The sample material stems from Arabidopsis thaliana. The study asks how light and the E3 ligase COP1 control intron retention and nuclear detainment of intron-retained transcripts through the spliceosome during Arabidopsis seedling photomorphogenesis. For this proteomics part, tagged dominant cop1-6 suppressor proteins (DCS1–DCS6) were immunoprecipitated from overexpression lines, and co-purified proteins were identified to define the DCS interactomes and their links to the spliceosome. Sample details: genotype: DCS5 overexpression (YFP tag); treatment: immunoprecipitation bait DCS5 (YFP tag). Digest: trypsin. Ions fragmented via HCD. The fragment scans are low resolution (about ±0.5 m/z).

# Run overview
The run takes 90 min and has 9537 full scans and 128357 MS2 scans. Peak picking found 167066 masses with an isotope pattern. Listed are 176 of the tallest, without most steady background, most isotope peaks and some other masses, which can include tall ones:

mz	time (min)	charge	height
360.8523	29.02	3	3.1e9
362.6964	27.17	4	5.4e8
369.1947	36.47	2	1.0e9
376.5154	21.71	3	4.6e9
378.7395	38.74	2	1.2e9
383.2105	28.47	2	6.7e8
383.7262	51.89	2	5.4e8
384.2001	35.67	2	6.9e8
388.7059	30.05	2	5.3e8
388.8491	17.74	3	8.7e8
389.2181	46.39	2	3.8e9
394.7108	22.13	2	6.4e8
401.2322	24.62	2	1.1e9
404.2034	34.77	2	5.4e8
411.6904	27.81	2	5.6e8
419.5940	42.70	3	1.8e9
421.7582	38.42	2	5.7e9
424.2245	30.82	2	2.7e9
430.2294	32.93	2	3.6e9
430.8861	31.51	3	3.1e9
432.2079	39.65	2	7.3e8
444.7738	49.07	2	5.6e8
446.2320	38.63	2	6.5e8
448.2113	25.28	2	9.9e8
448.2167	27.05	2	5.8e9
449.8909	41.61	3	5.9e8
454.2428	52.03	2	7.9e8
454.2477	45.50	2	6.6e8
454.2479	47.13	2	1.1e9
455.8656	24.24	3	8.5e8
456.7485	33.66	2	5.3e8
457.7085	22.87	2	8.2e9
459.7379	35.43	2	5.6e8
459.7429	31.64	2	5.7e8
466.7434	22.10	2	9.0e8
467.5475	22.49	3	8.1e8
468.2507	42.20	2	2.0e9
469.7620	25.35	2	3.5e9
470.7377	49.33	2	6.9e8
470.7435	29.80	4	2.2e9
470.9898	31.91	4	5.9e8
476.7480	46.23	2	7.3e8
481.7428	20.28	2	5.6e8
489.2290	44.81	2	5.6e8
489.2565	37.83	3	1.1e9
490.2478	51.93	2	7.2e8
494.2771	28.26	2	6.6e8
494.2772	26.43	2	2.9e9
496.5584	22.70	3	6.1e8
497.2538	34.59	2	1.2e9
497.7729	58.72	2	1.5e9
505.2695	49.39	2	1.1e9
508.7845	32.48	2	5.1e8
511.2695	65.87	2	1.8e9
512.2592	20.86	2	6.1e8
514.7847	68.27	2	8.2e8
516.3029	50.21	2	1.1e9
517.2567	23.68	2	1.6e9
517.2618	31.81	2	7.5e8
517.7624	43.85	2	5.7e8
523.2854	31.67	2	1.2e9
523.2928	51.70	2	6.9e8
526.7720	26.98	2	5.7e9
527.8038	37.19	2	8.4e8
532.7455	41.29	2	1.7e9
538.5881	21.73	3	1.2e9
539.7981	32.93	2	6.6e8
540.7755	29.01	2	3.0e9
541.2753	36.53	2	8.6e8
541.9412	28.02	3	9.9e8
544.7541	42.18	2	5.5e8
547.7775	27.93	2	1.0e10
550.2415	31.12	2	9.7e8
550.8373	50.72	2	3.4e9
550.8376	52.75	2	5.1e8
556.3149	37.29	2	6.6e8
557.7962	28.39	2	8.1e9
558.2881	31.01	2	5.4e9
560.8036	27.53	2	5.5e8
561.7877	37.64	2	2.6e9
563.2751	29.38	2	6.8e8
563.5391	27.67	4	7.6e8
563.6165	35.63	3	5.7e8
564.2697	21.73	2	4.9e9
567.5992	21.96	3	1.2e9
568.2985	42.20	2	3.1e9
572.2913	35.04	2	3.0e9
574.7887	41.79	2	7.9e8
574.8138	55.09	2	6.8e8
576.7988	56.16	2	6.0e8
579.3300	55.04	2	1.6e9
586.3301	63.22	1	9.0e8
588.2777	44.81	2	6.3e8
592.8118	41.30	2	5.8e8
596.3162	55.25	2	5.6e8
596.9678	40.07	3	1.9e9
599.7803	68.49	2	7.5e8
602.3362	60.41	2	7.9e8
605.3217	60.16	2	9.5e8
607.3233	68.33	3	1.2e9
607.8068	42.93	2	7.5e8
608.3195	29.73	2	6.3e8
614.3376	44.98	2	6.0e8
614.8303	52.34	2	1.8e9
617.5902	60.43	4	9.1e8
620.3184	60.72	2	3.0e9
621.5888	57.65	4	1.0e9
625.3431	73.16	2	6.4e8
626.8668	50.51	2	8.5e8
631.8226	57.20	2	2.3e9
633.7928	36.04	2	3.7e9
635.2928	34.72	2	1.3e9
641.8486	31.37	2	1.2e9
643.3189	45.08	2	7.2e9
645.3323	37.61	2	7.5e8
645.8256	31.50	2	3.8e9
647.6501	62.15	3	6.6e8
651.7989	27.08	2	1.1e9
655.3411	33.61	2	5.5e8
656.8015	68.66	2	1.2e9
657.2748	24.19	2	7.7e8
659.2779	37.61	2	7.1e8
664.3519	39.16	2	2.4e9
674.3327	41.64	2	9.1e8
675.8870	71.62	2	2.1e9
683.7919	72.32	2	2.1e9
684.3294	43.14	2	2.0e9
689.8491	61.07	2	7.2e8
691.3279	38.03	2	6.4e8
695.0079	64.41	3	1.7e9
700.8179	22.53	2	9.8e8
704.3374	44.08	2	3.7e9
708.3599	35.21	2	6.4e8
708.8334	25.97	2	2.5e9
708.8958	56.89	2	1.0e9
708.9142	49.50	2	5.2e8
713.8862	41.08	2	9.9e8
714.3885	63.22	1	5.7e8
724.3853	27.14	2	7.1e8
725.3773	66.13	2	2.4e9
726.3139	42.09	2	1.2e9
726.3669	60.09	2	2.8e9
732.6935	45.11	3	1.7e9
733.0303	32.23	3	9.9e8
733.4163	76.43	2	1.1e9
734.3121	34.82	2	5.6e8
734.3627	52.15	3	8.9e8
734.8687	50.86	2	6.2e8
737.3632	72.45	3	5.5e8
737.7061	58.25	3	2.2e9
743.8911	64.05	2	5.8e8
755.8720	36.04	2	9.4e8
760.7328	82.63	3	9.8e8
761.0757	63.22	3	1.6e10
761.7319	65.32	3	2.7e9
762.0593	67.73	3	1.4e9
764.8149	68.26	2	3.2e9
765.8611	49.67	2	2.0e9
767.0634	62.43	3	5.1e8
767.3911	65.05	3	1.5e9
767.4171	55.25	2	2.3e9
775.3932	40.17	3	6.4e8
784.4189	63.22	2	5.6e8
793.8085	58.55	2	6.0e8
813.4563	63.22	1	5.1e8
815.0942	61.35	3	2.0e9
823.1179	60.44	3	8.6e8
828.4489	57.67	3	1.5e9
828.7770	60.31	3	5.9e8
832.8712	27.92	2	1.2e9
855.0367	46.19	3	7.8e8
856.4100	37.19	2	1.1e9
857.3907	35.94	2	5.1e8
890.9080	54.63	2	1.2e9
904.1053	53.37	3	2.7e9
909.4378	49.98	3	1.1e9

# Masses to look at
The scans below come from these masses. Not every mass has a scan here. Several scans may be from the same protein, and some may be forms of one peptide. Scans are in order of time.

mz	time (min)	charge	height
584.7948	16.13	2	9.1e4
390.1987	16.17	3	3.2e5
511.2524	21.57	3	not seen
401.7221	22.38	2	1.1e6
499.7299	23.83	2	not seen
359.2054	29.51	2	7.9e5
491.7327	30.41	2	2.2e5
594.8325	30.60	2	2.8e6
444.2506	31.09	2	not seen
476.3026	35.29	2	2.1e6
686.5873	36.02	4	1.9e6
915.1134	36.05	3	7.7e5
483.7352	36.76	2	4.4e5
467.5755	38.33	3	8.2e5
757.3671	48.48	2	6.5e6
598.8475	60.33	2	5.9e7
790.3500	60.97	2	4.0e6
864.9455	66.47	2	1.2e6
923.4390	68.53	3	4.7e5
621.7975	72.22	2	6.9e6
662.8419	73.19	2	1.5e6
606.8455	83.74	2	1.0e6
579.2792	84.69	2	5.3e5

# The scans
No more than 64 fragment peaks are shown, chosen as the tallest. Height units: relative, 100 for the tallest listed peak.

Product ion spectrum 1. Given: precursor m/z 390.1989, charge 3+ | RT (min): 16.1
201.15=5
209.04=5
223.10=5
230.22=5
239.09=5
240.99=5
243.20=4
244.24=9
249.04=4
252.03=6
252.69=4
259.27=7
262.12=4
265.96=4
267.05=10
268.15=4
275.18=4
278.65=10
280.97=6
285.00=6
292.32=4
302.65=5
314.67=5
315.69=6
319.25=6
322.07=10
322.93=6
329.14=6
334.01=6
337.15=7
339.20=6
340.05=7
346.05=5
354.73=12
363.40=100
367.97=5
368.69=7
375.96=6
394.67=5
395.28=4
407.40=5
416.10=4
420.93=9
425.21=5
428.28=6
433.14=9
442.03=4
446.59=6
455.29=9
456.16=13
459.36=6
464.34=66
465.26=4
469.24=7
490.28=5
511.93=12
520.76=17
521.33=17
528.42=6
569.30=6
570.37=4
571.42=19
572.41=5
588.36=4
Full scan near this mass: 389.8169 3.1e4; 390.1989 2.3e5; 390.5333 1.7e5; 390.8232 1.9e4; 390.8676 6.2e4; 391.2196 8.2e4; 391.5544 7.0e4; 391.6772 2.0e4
Fragment ions: y3 +QRR = 459.36, y4 +E = 588.36, y5++ +H = 363.40, y6++ +D = 420.93, y7++ +S = 464.34, y8++ +L = 520.76, b4 = 329.14, y7-H2O++ = 455.29, y8-H2O++ = 511.93
Sequence: GALSDHEQRR
Estimated confidence: 90%
Lower-ranked matches: none close

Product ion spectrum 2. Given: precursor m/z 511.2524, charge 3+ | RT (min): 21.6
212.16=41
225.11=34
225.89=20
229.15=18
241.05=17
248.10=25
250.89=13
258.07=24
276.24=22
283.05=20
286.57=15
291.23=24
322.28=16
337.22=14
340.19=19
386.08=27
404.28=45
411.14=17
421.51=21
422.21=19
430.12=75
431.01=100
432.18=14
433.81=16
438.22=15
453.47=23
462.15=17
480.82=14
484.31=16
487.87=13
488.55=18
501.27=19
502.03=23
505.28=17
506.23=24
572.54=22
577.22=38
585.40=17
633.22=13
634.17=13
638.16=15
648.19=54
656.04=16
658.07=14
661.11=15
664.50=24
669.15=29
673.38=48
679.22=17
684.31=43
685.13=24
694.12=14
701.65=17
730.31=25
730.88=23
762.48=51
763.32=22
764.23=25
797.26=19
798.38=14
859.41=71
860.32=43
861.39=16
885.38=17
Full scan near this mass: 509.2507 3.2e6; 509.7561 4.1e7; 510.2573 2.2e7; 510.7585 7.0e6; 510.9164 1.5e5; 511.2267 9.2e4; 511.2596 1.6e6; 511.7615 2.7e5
Fragment ions: y4 = 506.23, y5 +A = 577.22, y6 +A = 648.19, y7 +N = 762.48, y8 +P = 859.41, y8++ = 430.12, y9++ +T = 480.82, b2 +M[Oxidation]K = 276.24, b3 +Q = 404.28, b4 +P = 501.27, b6 +AT = 673.38, b6++ = 337.22, y2 or a2 = 248.10, b3-H2O or b7++ = 386.08, y7 13C = 763.32, y8 13C = 860.32
Sequence: M[Oxidation]KQPATPNAAEETK
Estimated confidence: 99%
Lower-ranked matches: none close

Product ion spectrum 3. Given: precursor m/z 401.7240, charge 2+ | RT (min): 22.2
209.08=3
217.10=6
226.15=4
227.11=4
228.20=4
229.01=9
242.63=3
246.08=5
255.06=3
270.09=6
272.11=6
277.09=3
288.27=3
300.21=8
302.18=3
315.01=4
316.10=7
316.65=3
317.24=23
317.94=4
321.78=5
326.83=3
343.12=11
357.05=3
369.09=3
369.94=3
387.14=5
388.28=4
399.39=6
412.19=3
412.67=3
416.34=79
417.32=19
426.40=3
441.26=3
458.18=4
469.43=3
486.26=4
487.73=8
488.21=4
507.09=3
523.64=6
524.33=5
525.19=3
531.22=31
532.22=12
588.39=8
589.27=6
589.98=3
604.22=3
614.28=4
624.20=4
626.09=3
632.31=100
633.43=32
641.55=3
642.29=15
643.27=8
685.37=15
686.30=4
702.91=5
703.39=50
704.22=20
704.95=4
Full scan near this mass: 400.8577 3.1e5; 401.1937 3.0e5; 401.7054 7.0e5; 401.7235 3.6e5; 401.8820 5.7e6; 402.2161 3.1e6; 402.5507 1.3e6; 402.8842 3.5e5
Fragment ions: y2 +AR = 246.08, y3 +A = 317.24, y4 +V = 416.34, y5 +D = 531.22, y6 +T = 632.31, y7 +A = 703.39, b3 +VAT = 272.11, b4 +D = 387.14, b5 +V = 486.26, y2-NH3 = 229.01, y3-NH3 = 300.21, y6-H2O = 614.28, y7-H2O = 685.37, y7-H2O++ = 343.12, y4 13C = 417.32, y5 13C = 532.22, y6 13C = 633.43, y7 13C = 704.22
Sequence: VATDVAAR
Estimated confidence: 99%
Lower-ranked matches: none close

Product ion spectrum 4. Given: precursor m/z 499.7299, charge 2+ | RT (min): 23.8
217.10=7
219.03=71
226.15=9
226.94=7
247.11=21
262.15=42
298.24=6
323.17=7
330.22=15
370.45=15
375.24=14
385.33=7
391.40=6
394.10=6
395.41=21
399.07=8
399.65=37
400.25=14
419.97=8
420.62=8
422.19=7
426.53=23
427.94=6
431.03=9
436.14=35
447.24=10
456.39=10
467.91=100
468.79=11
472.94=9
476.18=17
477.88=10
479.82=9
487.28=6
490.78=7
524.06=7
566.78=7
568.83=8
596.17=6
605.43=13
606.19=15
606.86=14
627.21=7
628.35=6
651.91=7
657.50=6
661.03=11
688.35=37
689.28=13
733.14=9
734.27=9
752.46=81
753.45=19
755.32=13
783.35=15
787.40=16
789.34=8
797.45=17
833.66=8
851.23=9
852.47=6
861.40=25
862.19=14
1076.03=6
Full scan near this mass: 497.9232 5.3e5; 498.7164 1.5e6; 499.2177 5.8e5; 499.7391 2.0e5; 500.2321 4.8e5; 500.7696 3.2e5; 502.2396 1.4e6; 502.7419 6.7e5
Fragment ions: y2 +DK = 262.15, y3 +I = 375.24, y4 +T = 476.18, y5 +E = 605.43, y6 +M[Oxidation] = 752.46, y7 +V = 851.23, y7++ = 426.53, b2 +M[Oxidation]V = 247.11, b3 +M[Oxidation] = 394.10, b5-H2O = 606.19, a2 = 219.03, a5 = 596.17, prec-H2O++ = 490.78, y6 13C = 753.45
Sequence: M[Oxidation]VM[Oxidation]ETIDK
Estimated confidence: 99%
Lower-ranked matches: none close

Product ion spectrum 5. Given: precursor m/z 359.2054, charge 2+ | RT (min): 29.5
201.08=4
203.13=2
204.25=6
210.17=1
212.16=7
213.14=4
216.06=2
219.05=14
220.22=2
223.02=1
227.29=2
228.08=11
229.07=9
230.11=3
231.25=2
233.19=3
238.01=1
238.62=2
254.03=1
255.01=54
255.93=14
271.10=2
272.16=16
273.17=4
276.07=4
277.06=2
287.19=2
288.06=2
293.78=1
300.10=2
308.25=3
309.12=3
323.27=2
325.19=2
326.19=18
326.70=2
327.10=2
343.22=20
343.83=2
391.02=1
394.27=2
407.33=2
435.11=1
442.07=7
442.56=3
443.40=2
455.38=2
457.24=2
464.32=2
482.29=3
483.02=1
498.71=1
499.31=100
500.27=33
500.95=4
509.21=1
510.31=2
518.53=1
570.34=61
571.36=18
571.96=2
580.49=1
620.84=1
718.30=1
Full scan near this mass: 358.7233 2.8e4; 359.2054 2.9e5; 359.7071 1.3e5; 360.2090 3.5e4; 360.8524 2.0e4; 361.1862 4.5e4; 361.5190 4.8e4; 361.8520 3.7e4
Fragment ions: y2 +PR = 272.16, y3 +A = 343.22, y5 +GV = 499.31, y6 +A = 570.34, b2 +FA = 219.05, b3 +G = 276.07, y3-NH3 = 326.19, y5-NH3 = 482.29, b2-H2O = 201.08, y5 13C = 500.27, y6 13C = 571.36
Sequence: FAGVAPR
Estimated confidence: 99%
Lower-ranked matches: none close

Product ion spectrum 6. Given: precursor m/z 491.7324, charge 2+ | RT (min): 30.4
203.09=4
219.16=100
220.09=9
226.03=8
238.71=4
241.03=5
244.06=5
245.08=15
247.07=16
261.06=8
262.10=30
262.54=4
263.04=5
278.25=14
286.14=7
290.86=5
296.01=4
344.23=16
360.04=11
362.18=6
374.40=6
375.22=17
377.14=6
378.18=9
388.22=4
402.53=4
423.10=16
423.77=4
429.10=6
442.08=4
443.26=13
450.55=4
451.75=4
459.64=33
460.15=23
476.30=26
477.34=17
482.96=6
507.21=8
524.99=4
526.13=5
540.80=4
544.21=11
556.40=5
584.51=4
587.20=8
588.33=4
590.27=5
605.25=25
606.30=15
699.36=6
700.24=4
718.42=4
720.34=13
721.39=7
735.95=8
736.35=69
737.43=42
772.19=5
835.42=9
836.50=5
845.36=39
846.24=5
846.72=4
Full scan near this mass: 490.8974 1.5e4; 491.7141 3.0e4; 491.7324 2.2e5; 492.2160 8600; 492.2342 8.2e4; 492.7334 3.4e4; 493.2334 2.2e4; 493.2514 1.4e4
Compared with scan 4, the neutral mass is about 16.00 Da lighter. Recurring here: scan 4's b2, y2, y3, y4 and y5. Moved by the same mass: that scan's b3 to 378.18, y6 to 736.35, y7 to 835.42.
Fragment ions: y2 +DK = 262.10, y3 +I = 375.22, y4 +T = 476.30, y5 +E = 605.25, y6 +M = 736.35, y7 +V = 835.42, b2 +M[Oxidation]V = 247.07, b3 +M = 378.18, b4 +E = 507.21, y2-NH3 = 245.08, y6-H2O = 718.42, b3-H2O = 360.04, b5-H2O = 590.27, a2 = 219.16, y6 13C = 737.43, y7 13C = 836.50
Sequence: M[Oxidation]VMETIDK
Estimated confidence: 99%
Lower-ranked matches: none close

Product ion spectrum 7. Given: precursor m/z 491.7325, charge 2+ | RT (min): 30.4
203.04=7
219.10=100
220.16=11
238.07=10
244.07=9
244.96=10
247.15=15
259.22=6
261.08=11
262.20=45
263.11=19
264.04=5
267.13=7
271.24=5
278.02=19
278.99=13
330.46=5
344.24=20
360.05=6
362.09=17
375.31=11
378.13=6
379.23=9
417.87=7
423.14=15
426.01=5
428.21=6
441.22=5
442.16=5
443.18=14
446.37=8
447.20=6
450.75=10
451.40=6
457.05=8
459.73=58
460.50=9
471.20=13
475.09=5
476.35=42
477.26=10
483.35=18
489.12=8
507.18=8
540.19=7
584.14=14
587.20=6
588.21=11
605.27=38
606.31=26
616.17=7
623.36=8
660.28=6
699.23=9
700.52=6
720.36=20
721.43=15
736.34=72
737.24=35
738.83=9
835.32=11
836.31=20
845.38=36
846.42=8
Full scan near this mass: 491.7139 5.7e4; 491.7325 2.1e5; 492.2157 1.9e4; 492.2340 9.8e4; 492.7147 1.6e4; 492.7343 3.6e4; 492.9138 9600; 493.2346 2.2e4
The same precursor as scan 6 and at about the same time. Shared peaks include that scan's b3, b4, y2, y3, y4, y5, y6 and y7.
Fragment ions: y2 +DK = 262.20, y3 +I = 375.31, y4 +T = 476.35, y5 +E = 605.27, y6 +M = 736.34, y7 +V = 835.32, b2 +M[Oxidation]V = 247.15, b3 +M = 378.13, b4 +E = 507.18, b7 +TID = 836.31, b4-H2O = 489.12, a2 = 219.10, y4 13C = 477.26, y6 13C = 737.24
Sequence: M[Oxidation]VMETIDK
Estimated confidence: 99%
Lower-ranked matches: none close

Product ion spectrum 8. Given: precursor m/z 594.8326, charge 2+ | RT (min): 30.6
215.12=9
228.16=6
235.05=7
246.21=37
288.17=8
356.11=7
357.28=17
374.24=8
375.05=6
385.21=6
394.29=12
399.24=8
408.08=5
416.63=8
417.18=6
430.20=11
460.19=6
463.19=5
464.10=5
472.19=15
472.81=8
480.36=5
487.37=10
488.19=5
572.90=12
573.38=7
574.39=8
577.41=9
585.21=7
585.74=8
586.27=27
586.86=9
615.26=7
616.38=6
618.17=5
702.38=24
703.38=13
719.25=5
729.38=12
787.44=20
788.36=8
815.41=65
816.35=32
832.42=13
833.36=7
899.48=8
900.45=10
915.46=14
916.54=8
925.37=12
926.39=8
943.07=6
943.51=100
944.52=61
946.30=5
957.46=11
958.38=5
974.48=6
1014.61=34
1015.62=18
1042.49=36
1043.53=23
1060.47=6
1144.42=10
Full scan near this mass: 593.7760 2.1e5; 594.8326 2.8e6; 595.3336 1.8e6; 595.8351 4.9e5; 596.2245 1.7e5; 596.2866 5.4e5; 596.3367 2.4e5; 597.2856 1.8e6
Fragment ions: y2 +VK = 246.21, y3 +Q = 374.24, y4 +I = 487.37, y5 +S = 574.39, y5++ = 288.17, y6 +E = 703.38, y7++ +R = 430.20, y8 +D = 974.48, b2 +TL = 215.12, b5 +DRE = 615.26, b6 +S = 702.38, b7 +I = 815.41, b8 +Q = 943.51, b9 +V = 1042.49, y2-H2O = 228.16, y3-NH3 = 357.28, y8-NH3 = 957.46, a7 = 787.44, a8 = 915.46, a9 = 1014.61, b7 13C = 816.35, b8 13C = 944.52, y8-NH3 13C = 958.38, b9 13C = 1043.53
Sequence: TLDRESIQVK
Estimated confidence: 99%
Lower-ranked matches: none close

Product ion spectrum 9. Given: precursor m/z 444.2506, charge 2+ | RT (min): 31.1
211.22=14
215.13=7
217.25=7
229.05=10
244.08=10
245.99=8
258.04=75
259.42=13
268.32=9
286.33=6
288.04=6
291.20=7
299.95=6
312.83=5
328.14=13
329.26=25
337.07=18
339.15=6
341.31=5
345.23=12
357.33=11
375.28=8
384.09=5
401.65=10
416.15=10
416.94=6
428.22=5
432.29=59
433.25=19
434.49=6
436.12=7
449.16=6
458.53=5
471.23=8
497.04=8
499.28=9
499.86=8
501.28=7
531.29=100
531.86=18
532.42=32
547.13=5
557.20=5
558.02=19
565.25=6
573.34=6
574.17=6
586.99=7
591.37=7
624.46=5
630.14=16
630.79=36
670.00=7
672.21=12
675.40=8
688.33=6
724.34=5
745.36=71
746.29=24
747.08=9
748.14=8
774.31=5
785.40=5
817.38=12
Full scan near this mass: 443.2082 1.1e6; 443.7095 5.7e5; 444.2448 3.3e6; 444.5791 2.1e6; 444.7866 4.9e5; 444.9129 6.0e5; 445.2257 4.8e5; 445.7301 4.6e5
Fragment ions: y3 +VAR = 345.23, y4 +S = 432.29, y5 +V = 531.29, y6 +V = 630.14, y7 +D = 745.36, b3 +AAD = 258.04, b4 +V = 357.33, y2-NH3 = 229.05, y3-NH3 = 328.14, b4-H2O = 339.15, b7-H2O = 624.46, y4 13C = 433.25, y7 13C = 746.29
Sequence: AADVVSVAR
Estimated confidence: 99%
Lower-ranked matches: none close

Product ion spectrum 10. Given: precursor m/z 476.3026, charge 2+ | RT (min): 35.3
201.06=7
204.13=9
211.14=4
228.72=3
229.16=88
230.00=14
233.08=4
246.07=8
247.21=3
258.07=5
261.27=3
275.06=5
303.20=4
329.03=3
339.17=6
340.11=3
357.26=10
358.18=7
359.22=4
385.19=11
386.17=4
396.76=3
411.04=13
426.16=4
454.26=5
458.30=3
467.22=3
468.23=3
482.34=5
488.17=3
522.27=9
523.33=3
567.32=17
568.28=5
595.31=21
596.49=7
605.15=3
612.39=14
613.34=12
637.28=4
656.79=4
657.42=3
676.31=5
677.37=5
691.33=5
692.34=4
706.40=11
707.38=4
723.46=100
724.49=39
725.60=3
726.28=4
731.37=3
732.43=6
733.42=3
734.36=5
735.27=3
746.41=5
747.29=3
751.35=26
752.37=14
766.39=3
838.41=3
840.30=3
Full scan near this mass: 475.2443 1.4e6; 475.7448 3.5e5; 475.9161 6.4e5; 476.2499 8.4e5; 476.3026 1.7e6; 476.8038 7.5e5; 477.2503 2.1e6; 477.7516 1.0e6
Fragment ions: y2 +PL = 229.16, y3 +K = 357.26, y5 +PL = 567.32, b3 +RVE = 385.19, b4 +P = 482.34, b5 +L = 595.31, b6 +K = 723.46, b7++ +P = 411.04, y2-H2O = 211.14, b6-NH3 = 706.40, b3 13C = 386.17, y5 13C = 568.28, b5 13C = 596.49, b6-NH3 13C = 707.38, b6 13C = 724.49
Sequence: RVEPLKPL
Estimated confidence: 98%
Lower-ranked matches: none close

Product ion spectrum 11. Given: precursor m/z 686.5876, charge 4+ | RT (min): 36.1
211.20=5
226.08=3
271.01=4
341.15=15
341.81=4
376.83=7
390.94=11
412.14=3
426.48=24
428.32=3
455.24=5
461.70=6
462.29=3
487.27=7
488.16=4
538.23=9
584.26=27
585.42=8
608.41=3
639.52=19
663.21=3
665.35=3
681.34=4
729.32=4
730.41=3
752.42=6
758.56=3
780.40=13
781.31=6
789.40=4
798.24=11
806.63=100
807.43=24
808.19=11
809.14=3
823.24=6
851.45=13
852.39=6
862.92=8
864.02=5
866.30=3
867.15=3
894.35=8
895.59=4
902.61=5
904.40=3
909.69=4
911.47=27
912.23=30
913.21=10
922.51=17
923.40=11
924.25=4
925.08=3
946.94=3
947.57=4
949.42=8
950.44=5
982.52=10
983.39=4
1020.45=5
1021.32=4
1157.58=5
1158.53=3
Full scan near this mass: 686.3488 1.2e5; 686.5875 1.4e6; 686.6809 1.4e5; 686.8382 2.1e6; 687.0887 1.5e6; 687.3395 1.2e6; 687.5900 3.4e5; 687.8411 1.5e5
Fragment ions: y5 = 487.27, y8 +GGQ = 729.32, y10 +GY = 949.42, y11 +A = 1020.45, y12 +H = 1157.58, y16++ = 806.63, y16+++ = 538.23, y18++ +PL = 911.47, y19++ +A = 946.94, y20++ +A = 982.52, b4 = 455.24, b5 +E = 584.26, b6 +P = 681.34, b6++ = 341.15, b7 +V = 780.40, b7++ = 390.94, b8 +A = 851.45, b8++ = 426.48, b9 +A = 922.51, b9++ = 461.70, y17++ or b16++ = 862.92, b5 13C = 585.42, y8 13C = 730.41, b7 13C = 781.31, b8 13C = 852.39, b9 13C = 923.40, y10 13C = 950.44, y11 13C = 1021.32, y12 13C = 1158.53
Sequence: NRPSEPVAAPLPQNDHAGYGGQPAGSR
Estimated confidence: 99%
Lower-ranked matches: none close

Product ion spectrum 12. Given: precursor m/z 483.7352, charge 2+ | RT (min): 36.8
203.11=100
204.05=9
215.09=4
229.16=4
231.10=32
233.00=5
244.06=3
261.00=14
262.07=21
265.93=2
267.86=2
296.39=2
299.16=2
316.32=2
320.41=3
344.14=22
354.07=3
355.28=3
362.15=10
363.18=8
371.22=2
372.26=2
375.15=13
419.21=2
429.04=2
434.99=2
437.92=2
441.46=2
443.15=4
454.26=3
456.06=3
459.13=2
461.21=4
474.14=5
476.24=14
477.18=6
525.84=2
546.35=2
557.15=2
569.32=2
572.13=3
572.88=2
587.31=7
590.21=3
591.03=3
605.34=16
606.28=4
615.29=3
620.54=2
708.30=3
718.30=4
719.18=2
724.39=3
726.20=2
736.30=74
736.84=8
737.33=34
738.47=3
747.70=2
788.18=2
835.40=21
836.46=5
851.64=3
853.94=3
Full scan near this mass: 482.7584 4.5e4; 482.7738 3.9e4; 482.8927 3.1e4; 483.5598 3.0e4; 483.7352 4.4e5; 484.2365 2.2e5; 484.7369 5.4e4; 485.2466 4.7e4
Compared with scan 6, this peptide measures about 15.99 Da lighter. Recurring here: scan 6's y2, y3, y4, y5, y6 and y7. Moved by the same mass: that scan's b2 to 231.10, b3 to 362.15.
Fragment ions: y2 +DK = 262.07, y3 +I = 375.15, y4 +T = 476.24, y5 +E = 605.34, y6 +M = 736.30, y7 +V = 835.40, b2 +MV = 231.10, b3 +M = 362.15, y2-H2O = 244.06, y5-H2O = 587.31, y6-H2O = 718.30, b3-H2O = 344.14, a2 = 203.11, y5 13C = 606.28, y6-H2O 13C = 719.18, y7 13C = 836.46
Sequence: MVMETIDK
Estimated confidence: 99%
Lower-ranked matches: none close

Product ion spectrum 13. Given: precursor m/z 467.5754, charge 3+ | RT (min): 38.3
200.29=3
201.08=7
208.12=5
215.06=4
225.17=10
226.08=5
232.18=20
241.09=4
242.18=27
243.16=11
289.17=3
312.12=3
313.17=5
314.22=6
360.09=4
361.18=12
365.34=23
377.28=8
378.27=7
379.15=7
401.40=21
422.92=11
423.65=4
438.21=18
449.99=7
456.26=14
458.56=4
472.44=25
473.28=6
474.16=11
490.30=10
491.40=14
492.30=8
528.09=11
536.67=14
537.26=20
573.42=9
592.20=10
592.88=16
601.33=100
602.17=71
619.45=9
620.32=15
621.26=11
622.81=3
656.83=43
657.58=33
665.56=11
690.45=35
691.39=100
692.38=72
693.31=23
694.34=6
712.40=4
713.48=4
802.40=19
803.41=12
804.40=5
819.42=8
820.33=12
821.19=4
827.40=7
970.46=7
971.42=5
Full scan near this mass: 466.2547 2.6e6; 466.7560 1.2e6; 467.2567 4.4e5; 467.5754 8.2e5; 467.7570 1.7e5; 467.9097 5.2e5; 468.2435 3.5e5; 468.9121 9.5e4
Fragment ions: y2 +GR = 232.18, y3 +E = 361.18, y4 +L = 474.16, y5 +V = 573.42, y6++ +R = 365.34, y7++ +D = 422.92, y8++ +V = 472.44, y9++ +E = 537.26, y10++ +E = 601.33, y10+++ = 401.40, y11++ +Q = 665.56, b2 +AQ = 200.29, y2-NH3 = 215.06, y4-H2O = 456.26, b3-NH3 = 312.12
Sequence: AQEEVDRVLEGR
Estimated confidence: 99%
Lower-ranked matches: none close

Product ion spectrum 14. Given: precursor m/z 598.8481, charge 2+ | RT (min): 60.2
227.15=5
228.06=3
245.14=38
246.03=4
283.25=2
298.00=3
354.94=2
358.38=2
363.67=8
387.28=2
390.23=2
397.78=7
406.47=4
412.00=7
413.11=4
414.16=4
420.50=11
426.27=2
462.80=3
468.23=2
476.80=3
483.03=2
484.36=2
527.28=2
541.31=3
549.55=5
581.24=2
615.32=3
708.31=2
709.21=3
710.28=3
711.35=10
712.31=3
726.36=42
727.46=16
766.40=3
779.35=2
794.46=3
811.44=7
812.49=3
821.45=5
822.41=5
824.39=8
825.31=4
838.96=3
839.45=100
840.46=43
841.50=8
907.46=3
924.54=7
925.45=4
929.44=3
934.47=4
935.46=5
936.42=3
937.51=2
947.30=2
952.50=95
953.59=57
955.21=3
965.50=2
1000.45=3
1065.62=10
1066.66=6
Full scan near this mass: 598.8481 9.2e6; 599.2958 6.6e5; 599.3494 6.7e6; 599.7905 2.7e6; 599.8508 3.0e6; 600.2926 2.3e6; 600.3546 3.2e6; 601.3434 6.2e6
Fragment ions: y2 +IL = 245.14, y3 +I = 358.38, b4 = 426.27, b5 +D = 541.31, b7 +GQ = 726.36, b8 +L = 839.45, b8++ = 420.50, b9 +I = 952.50, b10 +I = 1065.62, y2-H2O = 227.15, b6-NH3 = 581.24, b7-H2O = 708.31, b8-H2O = 821.45, b8-NH3 = 822.41, b9-H2O = 934.47, b9-NH3 = 935.46, a8 = 811.44, a9 = 924.54, b7 13C = 727.46, b8 13C = 840.46, b9-NH3 13C = 936.42, b9 13C = 953.59, b10 13C = 1066.66
Sequence: KPAEDGQLIIL
Estimated confidence: 99%
Lower-ranked matches: none close

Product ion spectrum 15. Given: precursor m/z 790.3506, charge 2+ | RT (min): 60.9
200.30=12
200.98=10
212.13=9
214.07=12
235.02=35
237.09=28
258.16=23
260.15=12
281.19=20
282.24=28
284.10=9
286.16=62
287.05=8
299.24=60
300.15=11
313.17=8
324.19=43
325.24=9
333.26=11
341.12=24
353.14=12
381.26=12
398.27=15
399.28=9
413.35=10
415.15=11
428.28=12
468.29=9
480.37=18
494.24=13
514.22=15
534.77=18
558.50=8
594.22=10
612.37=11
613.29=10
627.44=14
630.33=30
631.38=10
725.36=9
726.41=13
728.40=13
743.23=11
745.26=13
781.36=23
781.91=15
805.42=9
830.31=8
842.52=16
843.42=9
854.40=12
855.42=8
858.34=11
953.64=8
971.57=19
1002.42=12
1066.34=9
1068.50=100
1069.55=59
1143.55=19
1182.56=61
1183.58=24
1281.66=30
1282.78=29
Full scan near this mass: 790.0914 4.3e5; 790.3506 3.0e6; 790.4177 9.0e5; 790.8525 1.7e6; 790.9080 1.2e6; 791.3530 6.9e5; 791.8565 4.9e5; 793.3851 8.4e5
Fragment ions: y2 +M[Oxidation]A = 237.09, y3 +S = 324.19, y7 = 726.41, y10 +PNE = 1066.34, b2 +VW = 286.16, b3 +L = 399.28, b4 +D = 514.22, b6 +PN = 725.36, b7 +E = 854.40, b10 +SSD = 1143.55, b3-H2O = 381.26, a2 = 258.16, prec-H2O++ = 781.36
Sequence: VWLDPNESSDISM[Oxidation]A
Estimated confidence: 99%
Lower-ranked matches: none close

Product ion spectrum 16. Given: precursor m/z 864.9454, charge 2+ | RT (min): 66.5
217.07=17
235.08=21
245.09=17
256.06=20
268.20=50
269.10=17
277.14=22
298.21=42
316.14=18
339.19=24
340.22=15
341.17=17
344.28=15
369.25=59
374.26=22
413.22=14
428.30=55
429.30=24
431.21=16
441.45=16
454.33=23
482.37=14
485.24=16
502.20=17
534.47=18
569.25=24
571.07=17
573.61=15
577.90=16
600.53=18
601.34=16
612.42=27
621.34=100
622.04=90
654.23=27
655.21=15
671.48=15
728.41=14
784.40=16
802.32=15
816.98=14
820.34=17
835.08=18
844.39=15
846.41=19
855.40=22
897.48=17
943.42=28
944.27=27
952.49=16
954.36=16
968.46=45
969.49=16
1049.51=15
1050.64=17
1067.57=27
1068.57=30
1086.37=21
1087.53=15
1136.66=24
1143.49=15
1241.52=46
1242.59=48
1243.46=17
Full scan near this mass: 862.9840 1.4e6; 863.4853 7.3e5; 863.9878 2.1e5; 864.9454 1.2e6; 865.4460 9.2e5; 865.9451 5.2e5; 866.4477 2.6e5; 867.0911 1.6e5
Fragment ions: y5 = 428.30, b3 +LAL = 298.21, b4 +A = 369.25, b5 +L = 482.37, b7 +GD = 654.23, b9 +EN = 897.48, b10 +A = 968.46, b11 +V = 1067.57, b11-H2O = 1049.51, b12-H2O = 1136.66, a4 = 341.17, a5 = 454.33, b7 13C = 655.21, b10 13C = 969.49
Sequence: LALALGDENAVSM[Oxidation]PVAAA
Estimated confidence: 90%
Lower-ranked matches: none close

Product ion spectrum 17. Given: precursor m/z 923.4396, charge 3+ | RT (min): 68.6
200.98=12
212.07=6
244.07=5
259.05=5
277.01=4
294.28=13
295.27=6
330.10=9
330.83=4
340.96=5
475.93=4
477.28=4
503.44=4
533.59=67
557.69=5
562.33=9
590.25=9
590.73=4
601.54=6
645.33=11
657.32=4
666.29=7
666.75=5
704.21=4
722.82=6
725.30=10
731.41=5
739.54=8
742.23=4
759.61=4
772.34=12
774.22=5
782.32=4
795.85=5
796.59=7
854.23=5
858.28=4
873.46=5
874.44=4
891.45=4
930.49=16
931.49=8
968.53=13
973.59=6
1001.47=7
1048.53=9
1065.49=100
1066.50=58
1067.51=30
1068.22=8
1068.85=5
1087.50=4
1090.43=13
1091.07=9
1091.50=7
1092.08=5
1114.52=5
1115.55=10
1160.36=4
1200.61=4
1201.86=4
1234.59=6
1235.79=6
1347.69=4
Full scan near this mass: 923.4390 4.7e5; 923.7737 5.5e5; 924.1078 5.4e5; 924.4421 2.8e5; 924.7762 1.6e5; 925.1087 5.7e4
Fragment ions: y2 +FK = 294.28, y6 = 725.30, y7 +E = 854.23, y9 +PN = 1065.49, y9++ = 533.59, y19++ = 1090.43, b2 +AE = 200.98, b3 +E = 330.10, b4 +F = 477.28, b5 +L = 590.25, b10 = 1234.59, b11 +I = 1347.69, b14++ +DGA = 795.85, y9-NH3 = 1048.53, b12-H2O++ = 722.82, a5 = 562.33, y8 or y17-NH3++ = 968.53, y9 13C = 1066.50
Sequence: AEEFLPERFDIDGAIPNETNTDFK
Estimated confidence: 99%
Lower-ranked matches: none close

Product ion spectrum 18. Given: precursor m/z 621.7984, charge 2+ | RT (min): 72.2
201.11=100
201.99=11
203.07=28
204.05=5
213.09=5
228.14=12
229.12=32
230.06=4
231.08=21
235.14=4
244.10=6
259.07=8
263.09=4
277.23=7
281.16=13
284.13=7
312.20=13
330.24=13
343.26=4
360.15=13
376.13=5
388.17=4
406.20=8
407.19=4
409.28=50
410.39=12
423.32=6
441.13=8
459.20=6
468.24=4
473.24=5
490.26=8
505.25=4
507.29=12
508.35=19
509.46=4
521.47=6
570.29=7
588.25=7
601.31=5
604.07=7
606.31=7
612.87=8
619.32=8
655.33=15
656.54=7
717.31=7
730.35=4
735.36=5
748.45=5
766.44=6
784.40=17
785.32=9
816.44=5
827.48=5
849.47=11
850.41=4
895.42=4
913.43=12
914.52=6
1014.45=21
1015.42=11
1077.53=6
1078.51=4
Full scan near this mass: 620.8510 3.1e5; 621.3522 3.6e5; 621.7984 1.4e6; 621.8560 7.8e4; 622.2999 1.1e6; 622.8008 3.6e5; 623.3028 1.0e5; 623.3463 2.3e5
Fragment ions: y2 +DF = 281.16, y3 +K = 409.28, y4 +V = 508.35, y5 +F = 655.33, y6 +E = 784.40, y7 +E = 913.43, y8 +T = 1014.45, b2 +DL = 229.12, b3 +T = 330.24, b4 +E = 459.20, b5 +E = 588.25, b6 +F = 735.36, b9 +VKD = 1077.53, y2-H2O = 263.09, y4-H2O = 490.26, y6-H2O = 766.44, y7-H2O = 895.42, b3-H2O = 312.20, b4-H2O = 441.13, b5-H2O = 570.29, b6-H2O = 717.31, b7-H2O = 816.44, a2 = 201.11, prec-H2O++ = 612.87, y3 13C = 410.39, y4 13C = 509.46, y6 13C = 785.32, y7 13C = 914.52, y8 13C = 1015.42, b9 13C = 1078.51
Sequence: DLTEEFVKDF
Estimated confidence: 99%
Lower-ranked matches: none close

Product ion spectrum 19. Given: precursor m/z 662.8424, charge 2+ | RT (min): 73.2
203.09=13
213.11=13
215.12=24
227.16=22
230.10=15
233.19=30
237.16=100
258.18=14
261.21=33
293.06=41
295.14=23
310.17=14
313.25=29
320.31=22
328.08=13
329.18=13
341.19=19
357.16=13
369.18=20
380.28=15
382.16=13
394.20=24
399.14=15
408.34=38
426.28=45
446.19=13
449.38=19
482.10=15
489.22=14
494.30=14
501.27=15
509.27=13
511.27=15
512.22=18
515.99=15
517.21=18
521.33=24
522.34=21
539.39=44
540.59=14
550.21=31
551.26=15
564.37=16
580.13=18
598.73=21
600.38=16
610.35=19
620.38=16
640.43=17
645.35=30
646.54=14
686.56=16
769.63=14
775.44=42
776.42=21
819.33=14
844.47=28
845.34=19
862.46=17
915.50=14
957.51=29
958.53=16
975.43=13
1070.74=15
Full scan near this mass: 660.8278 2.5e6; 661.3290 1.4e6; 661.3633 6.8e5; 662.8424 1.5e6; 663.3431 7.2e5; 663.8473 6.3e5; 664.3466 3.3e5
Fragment ions: y2 +FA = 237.16, y5 +TIL = 564.37, y8 +PGG = 775.44, b3 +GVY = 320.31, b4 +E = 449.38, b5 +T = 550.21, b9 = 862.46, b10 +I = 975.43, b9-H2O = 844.47, b10-H2O = 957.51, b5 13C = 551.26, y8 13C = 776.42, b9-H2O 13C = 845.34, b10-H2O 13C = 958.53
Sequence: GVYETPGGTILFA
Estimated confidence: 99%
Lower-ranked matches: none close

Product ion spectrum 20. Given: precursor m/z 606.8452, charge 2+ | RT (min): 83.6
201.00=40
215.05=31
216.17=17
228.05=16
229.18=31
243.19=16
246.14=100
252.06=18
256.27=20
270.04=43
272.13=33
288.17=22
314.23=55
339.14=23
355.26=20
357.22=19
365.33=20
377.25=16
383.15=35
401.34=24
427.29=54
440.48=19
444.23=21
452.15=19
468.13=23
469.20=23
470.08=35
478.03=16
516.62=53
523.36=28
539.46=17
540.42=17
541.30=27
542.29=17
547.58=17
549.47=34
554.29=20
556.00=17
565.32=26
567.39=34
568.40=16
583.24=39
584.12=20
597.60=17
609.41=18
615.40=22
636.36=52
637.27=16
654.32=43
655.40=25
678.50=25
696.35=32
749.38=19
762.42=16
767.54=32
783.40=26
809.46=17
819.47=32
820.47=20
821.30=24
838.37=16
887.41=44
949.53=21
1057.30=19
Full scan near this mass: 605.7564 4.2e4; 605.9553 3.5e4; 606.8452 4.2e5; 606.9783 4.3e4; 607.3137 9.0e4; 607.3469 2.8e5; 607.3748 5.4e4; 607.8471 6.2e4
Fragment ions: y2 +LN = 246.14, b3 +ALS = 272.13, b6 +PAT = 541.30, b7 +L = 654.32, b8 +L = 767.54, b9 +A = 838.37, y2-H2O = 228.05, y3-H2O = 357.22, b6-H2O = 523.36, b7-H2O = 636.36, b8-H2O = 749.38, b10-H2O = 949.53, b7-H2O 13C = 637.27
Sequence: ALSPATLLAELN
Estimated confidence: 99%
Lower-ranked matches: none close

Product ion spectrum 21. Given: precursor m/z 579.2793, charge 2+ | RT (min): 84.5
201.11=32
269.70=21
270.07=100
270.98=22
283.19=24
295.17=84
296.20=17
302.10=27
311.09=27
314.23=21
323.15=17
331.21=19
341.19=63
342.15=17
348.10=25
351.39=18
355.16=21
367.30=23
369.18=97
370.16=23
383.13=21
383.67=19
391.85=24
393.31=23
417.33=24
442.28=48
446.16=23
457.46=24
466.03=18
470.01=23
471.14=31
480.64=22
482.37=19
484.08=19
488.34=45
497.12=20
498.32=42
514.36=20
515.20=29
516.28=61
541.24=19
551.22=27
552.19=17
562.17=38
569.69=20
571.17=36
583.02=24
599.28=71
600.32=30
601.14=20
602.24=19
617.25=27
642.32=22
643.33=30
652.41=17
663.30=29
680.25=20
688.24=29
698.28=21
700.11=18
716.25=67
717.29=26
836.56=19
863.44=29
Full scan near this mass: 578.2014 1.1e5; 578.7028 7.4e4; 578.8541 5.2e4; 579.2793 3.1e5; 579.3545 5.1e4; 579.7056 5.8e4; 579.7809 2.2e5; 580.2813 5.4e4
Fragment ions: y2 +YL = 295.17, y3 +F = 442.28, y4 +V = 541.24, b2 +EA = 201.11, b3 +F = 348.10, b6 +PGD = 617.25, b7 +V = 716.25, b8 +F = 863.44, b6-H2O = 599.28, b6-H2O 13C = 600.32, b7 13C = 717.29
Sequence: EAFPGDVFYL
Estimated confidence: 98%
Lower-ranked matches: none close

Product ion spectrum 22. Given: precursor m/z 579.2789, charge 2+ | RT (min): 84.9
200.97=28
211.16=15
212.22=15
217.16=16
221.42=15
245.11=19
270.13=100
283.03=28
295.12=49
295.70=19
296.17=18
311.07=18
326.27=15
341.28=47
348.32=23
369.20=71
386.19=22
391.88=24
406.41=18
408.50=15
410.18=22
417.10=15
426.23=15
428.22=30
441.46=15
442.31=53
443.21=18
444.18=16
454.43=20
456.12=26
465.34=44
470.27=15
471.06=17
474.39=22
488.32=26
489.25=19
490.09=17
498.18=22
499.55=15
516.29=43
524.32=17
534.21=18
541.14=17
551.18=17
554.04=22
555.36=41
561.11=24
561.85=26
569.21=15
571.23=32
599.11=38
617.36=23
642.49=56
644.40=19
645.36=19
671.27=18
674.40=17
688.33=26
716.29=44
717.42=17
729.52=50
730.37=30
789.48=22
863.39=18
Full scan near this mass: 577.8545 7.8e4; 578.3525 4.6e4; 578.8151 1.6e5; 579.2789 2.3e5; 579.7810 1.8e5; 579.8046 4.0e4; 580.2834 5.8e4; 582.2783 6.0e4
Fragment ions: y2 +YL = 295.12, y3 +F = 442.31, y4 +V = 541.14, b2 +EA = 200.97, b3 +F = 348.32, b6 +PGD = 617.36, b7 +V = 716.29, b8 +F = 863.39, prec-NH3++ = 571.23, y3 13C = 443.21, b7 13C = 717.42
Sequence: EAFPGDVFYL
Estimated confidence: 40%
Lower-ranked matches: something else, probability 60%

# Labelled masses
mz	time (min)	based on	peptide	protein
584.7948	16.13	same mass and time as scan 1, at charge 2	GALSDHEQRR	ATPA
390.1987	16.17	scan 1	GALSDHEQRR	ATPA
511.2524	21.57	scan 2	M[Oxidation]KQPATPNAAEETK	At1g16790 (Q6NQG3)
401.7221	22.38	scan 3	VATDVAAR	RH11 (or a close relative)
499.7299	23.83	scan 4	M[Oxidation]VM[Oxidation]ETIDK	hypothetical protein (A0A654GF01)
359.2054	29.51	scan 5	FAGVAPR	ATR2
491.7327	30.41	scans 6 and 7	M[Oxidation]VMETIDK	hypothetical protein (A0A654GF01)
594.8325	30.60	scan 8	TLDRESIQVK	Conserved oligomeric Golgi complex subunit 2 (A0A7G2F0N3)
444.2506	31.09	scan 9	AADVVSVAR	Conserved oligomeric Golgi complex subunit 2 (A0A7G2F0N3)
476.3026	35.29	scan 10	RVEPLKPL	ATR2
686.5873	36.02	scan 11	NRPSEPVAAPLPQNDHAGYGGQPAGSR	RH11
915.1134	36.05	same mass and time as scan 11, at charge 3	NRPSEPVAAPLPQNDHAGYGGQPAGSR	RH11
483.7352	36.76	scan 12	MVMETIDK	hypothetical protein (A0A654GF01)
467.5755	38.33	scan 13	AQEEVDRVLEGR	CYP97C1
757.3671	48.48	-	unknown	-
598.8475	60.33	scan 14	KPAEDGQLIIL	GLYR1
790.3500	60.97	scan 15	VWLDPNESSDISM[Oxidation]A	RPL19A
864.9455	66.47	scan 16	LALALGDENAVSM[Oxidation]PVAAA	GLYR1
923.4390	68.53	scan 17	AEEFLPERFDIDGAIPNETNTDFK	CYP97C1
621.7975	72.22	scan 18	DLTEEFVKDF	Conserved oligomeric Golgi complex subunit 2 (A0A7G2F0N3)
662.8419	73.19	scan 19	GVYETPGGTILFA	Conserved oligomeric Golgi complex subunit 2 (A0A7G2F0N3)
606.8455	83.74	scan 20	ALSPATLLAELN	Conserved oligomeric Golgi complex subunit 2 (A0A7G2F0N3)
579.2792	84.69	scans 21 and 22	EAFPGDVFYL	ATPA

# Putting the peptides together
- Scans 1 and 21: 2 peptides of ATP synthase subunit alpha, mitochondrial (ATPA, P92549). These scans cover residues 121-130 and 295-304 of its 507 residues. Scan 22 may belong here too.
- Scans 3 and 11: 2 peptides of DEAD-box ATP-dependent RNA helicase 11 (RH11, Q8LA13). These scans cover residues 29-55 and 463-470 of its 612 residues. 1 of the peptides could also come from a close relative.
- Scans 5 and 10: 2 peptides of NADPH--cytochrome P450 reductase 2 (ATR2, Q9SUM3). These scans cover residues 82-89 and 479-485 of its 711 residues.
- Scans 8, 9, 18, 19 and 20: 5 peptides of Conserved oligomeric Golgi complex subunit 2 (AT9943_LOCUS16582, A0A7G2F0N3). These scans cover residues 668-676, 887-896, 1059-1070, 1095-1107 and 1116-1125 of its 1224 residues.
- Scans 13 and 17: 2 peptides of Carotene epsilon-monooxygenase, chloroplastic (CYP97C1, Q6TBX7). These scans cover residues 373-384 and 453-476 of its 539 residues.
- Scans 14 and 16: 2 peptides of Glyoxylate/succinic semialdehyde reductase 1 (GLYR1, Q9LSV0). These scans cover residues 125-135 and 242-259 of its 289 residues.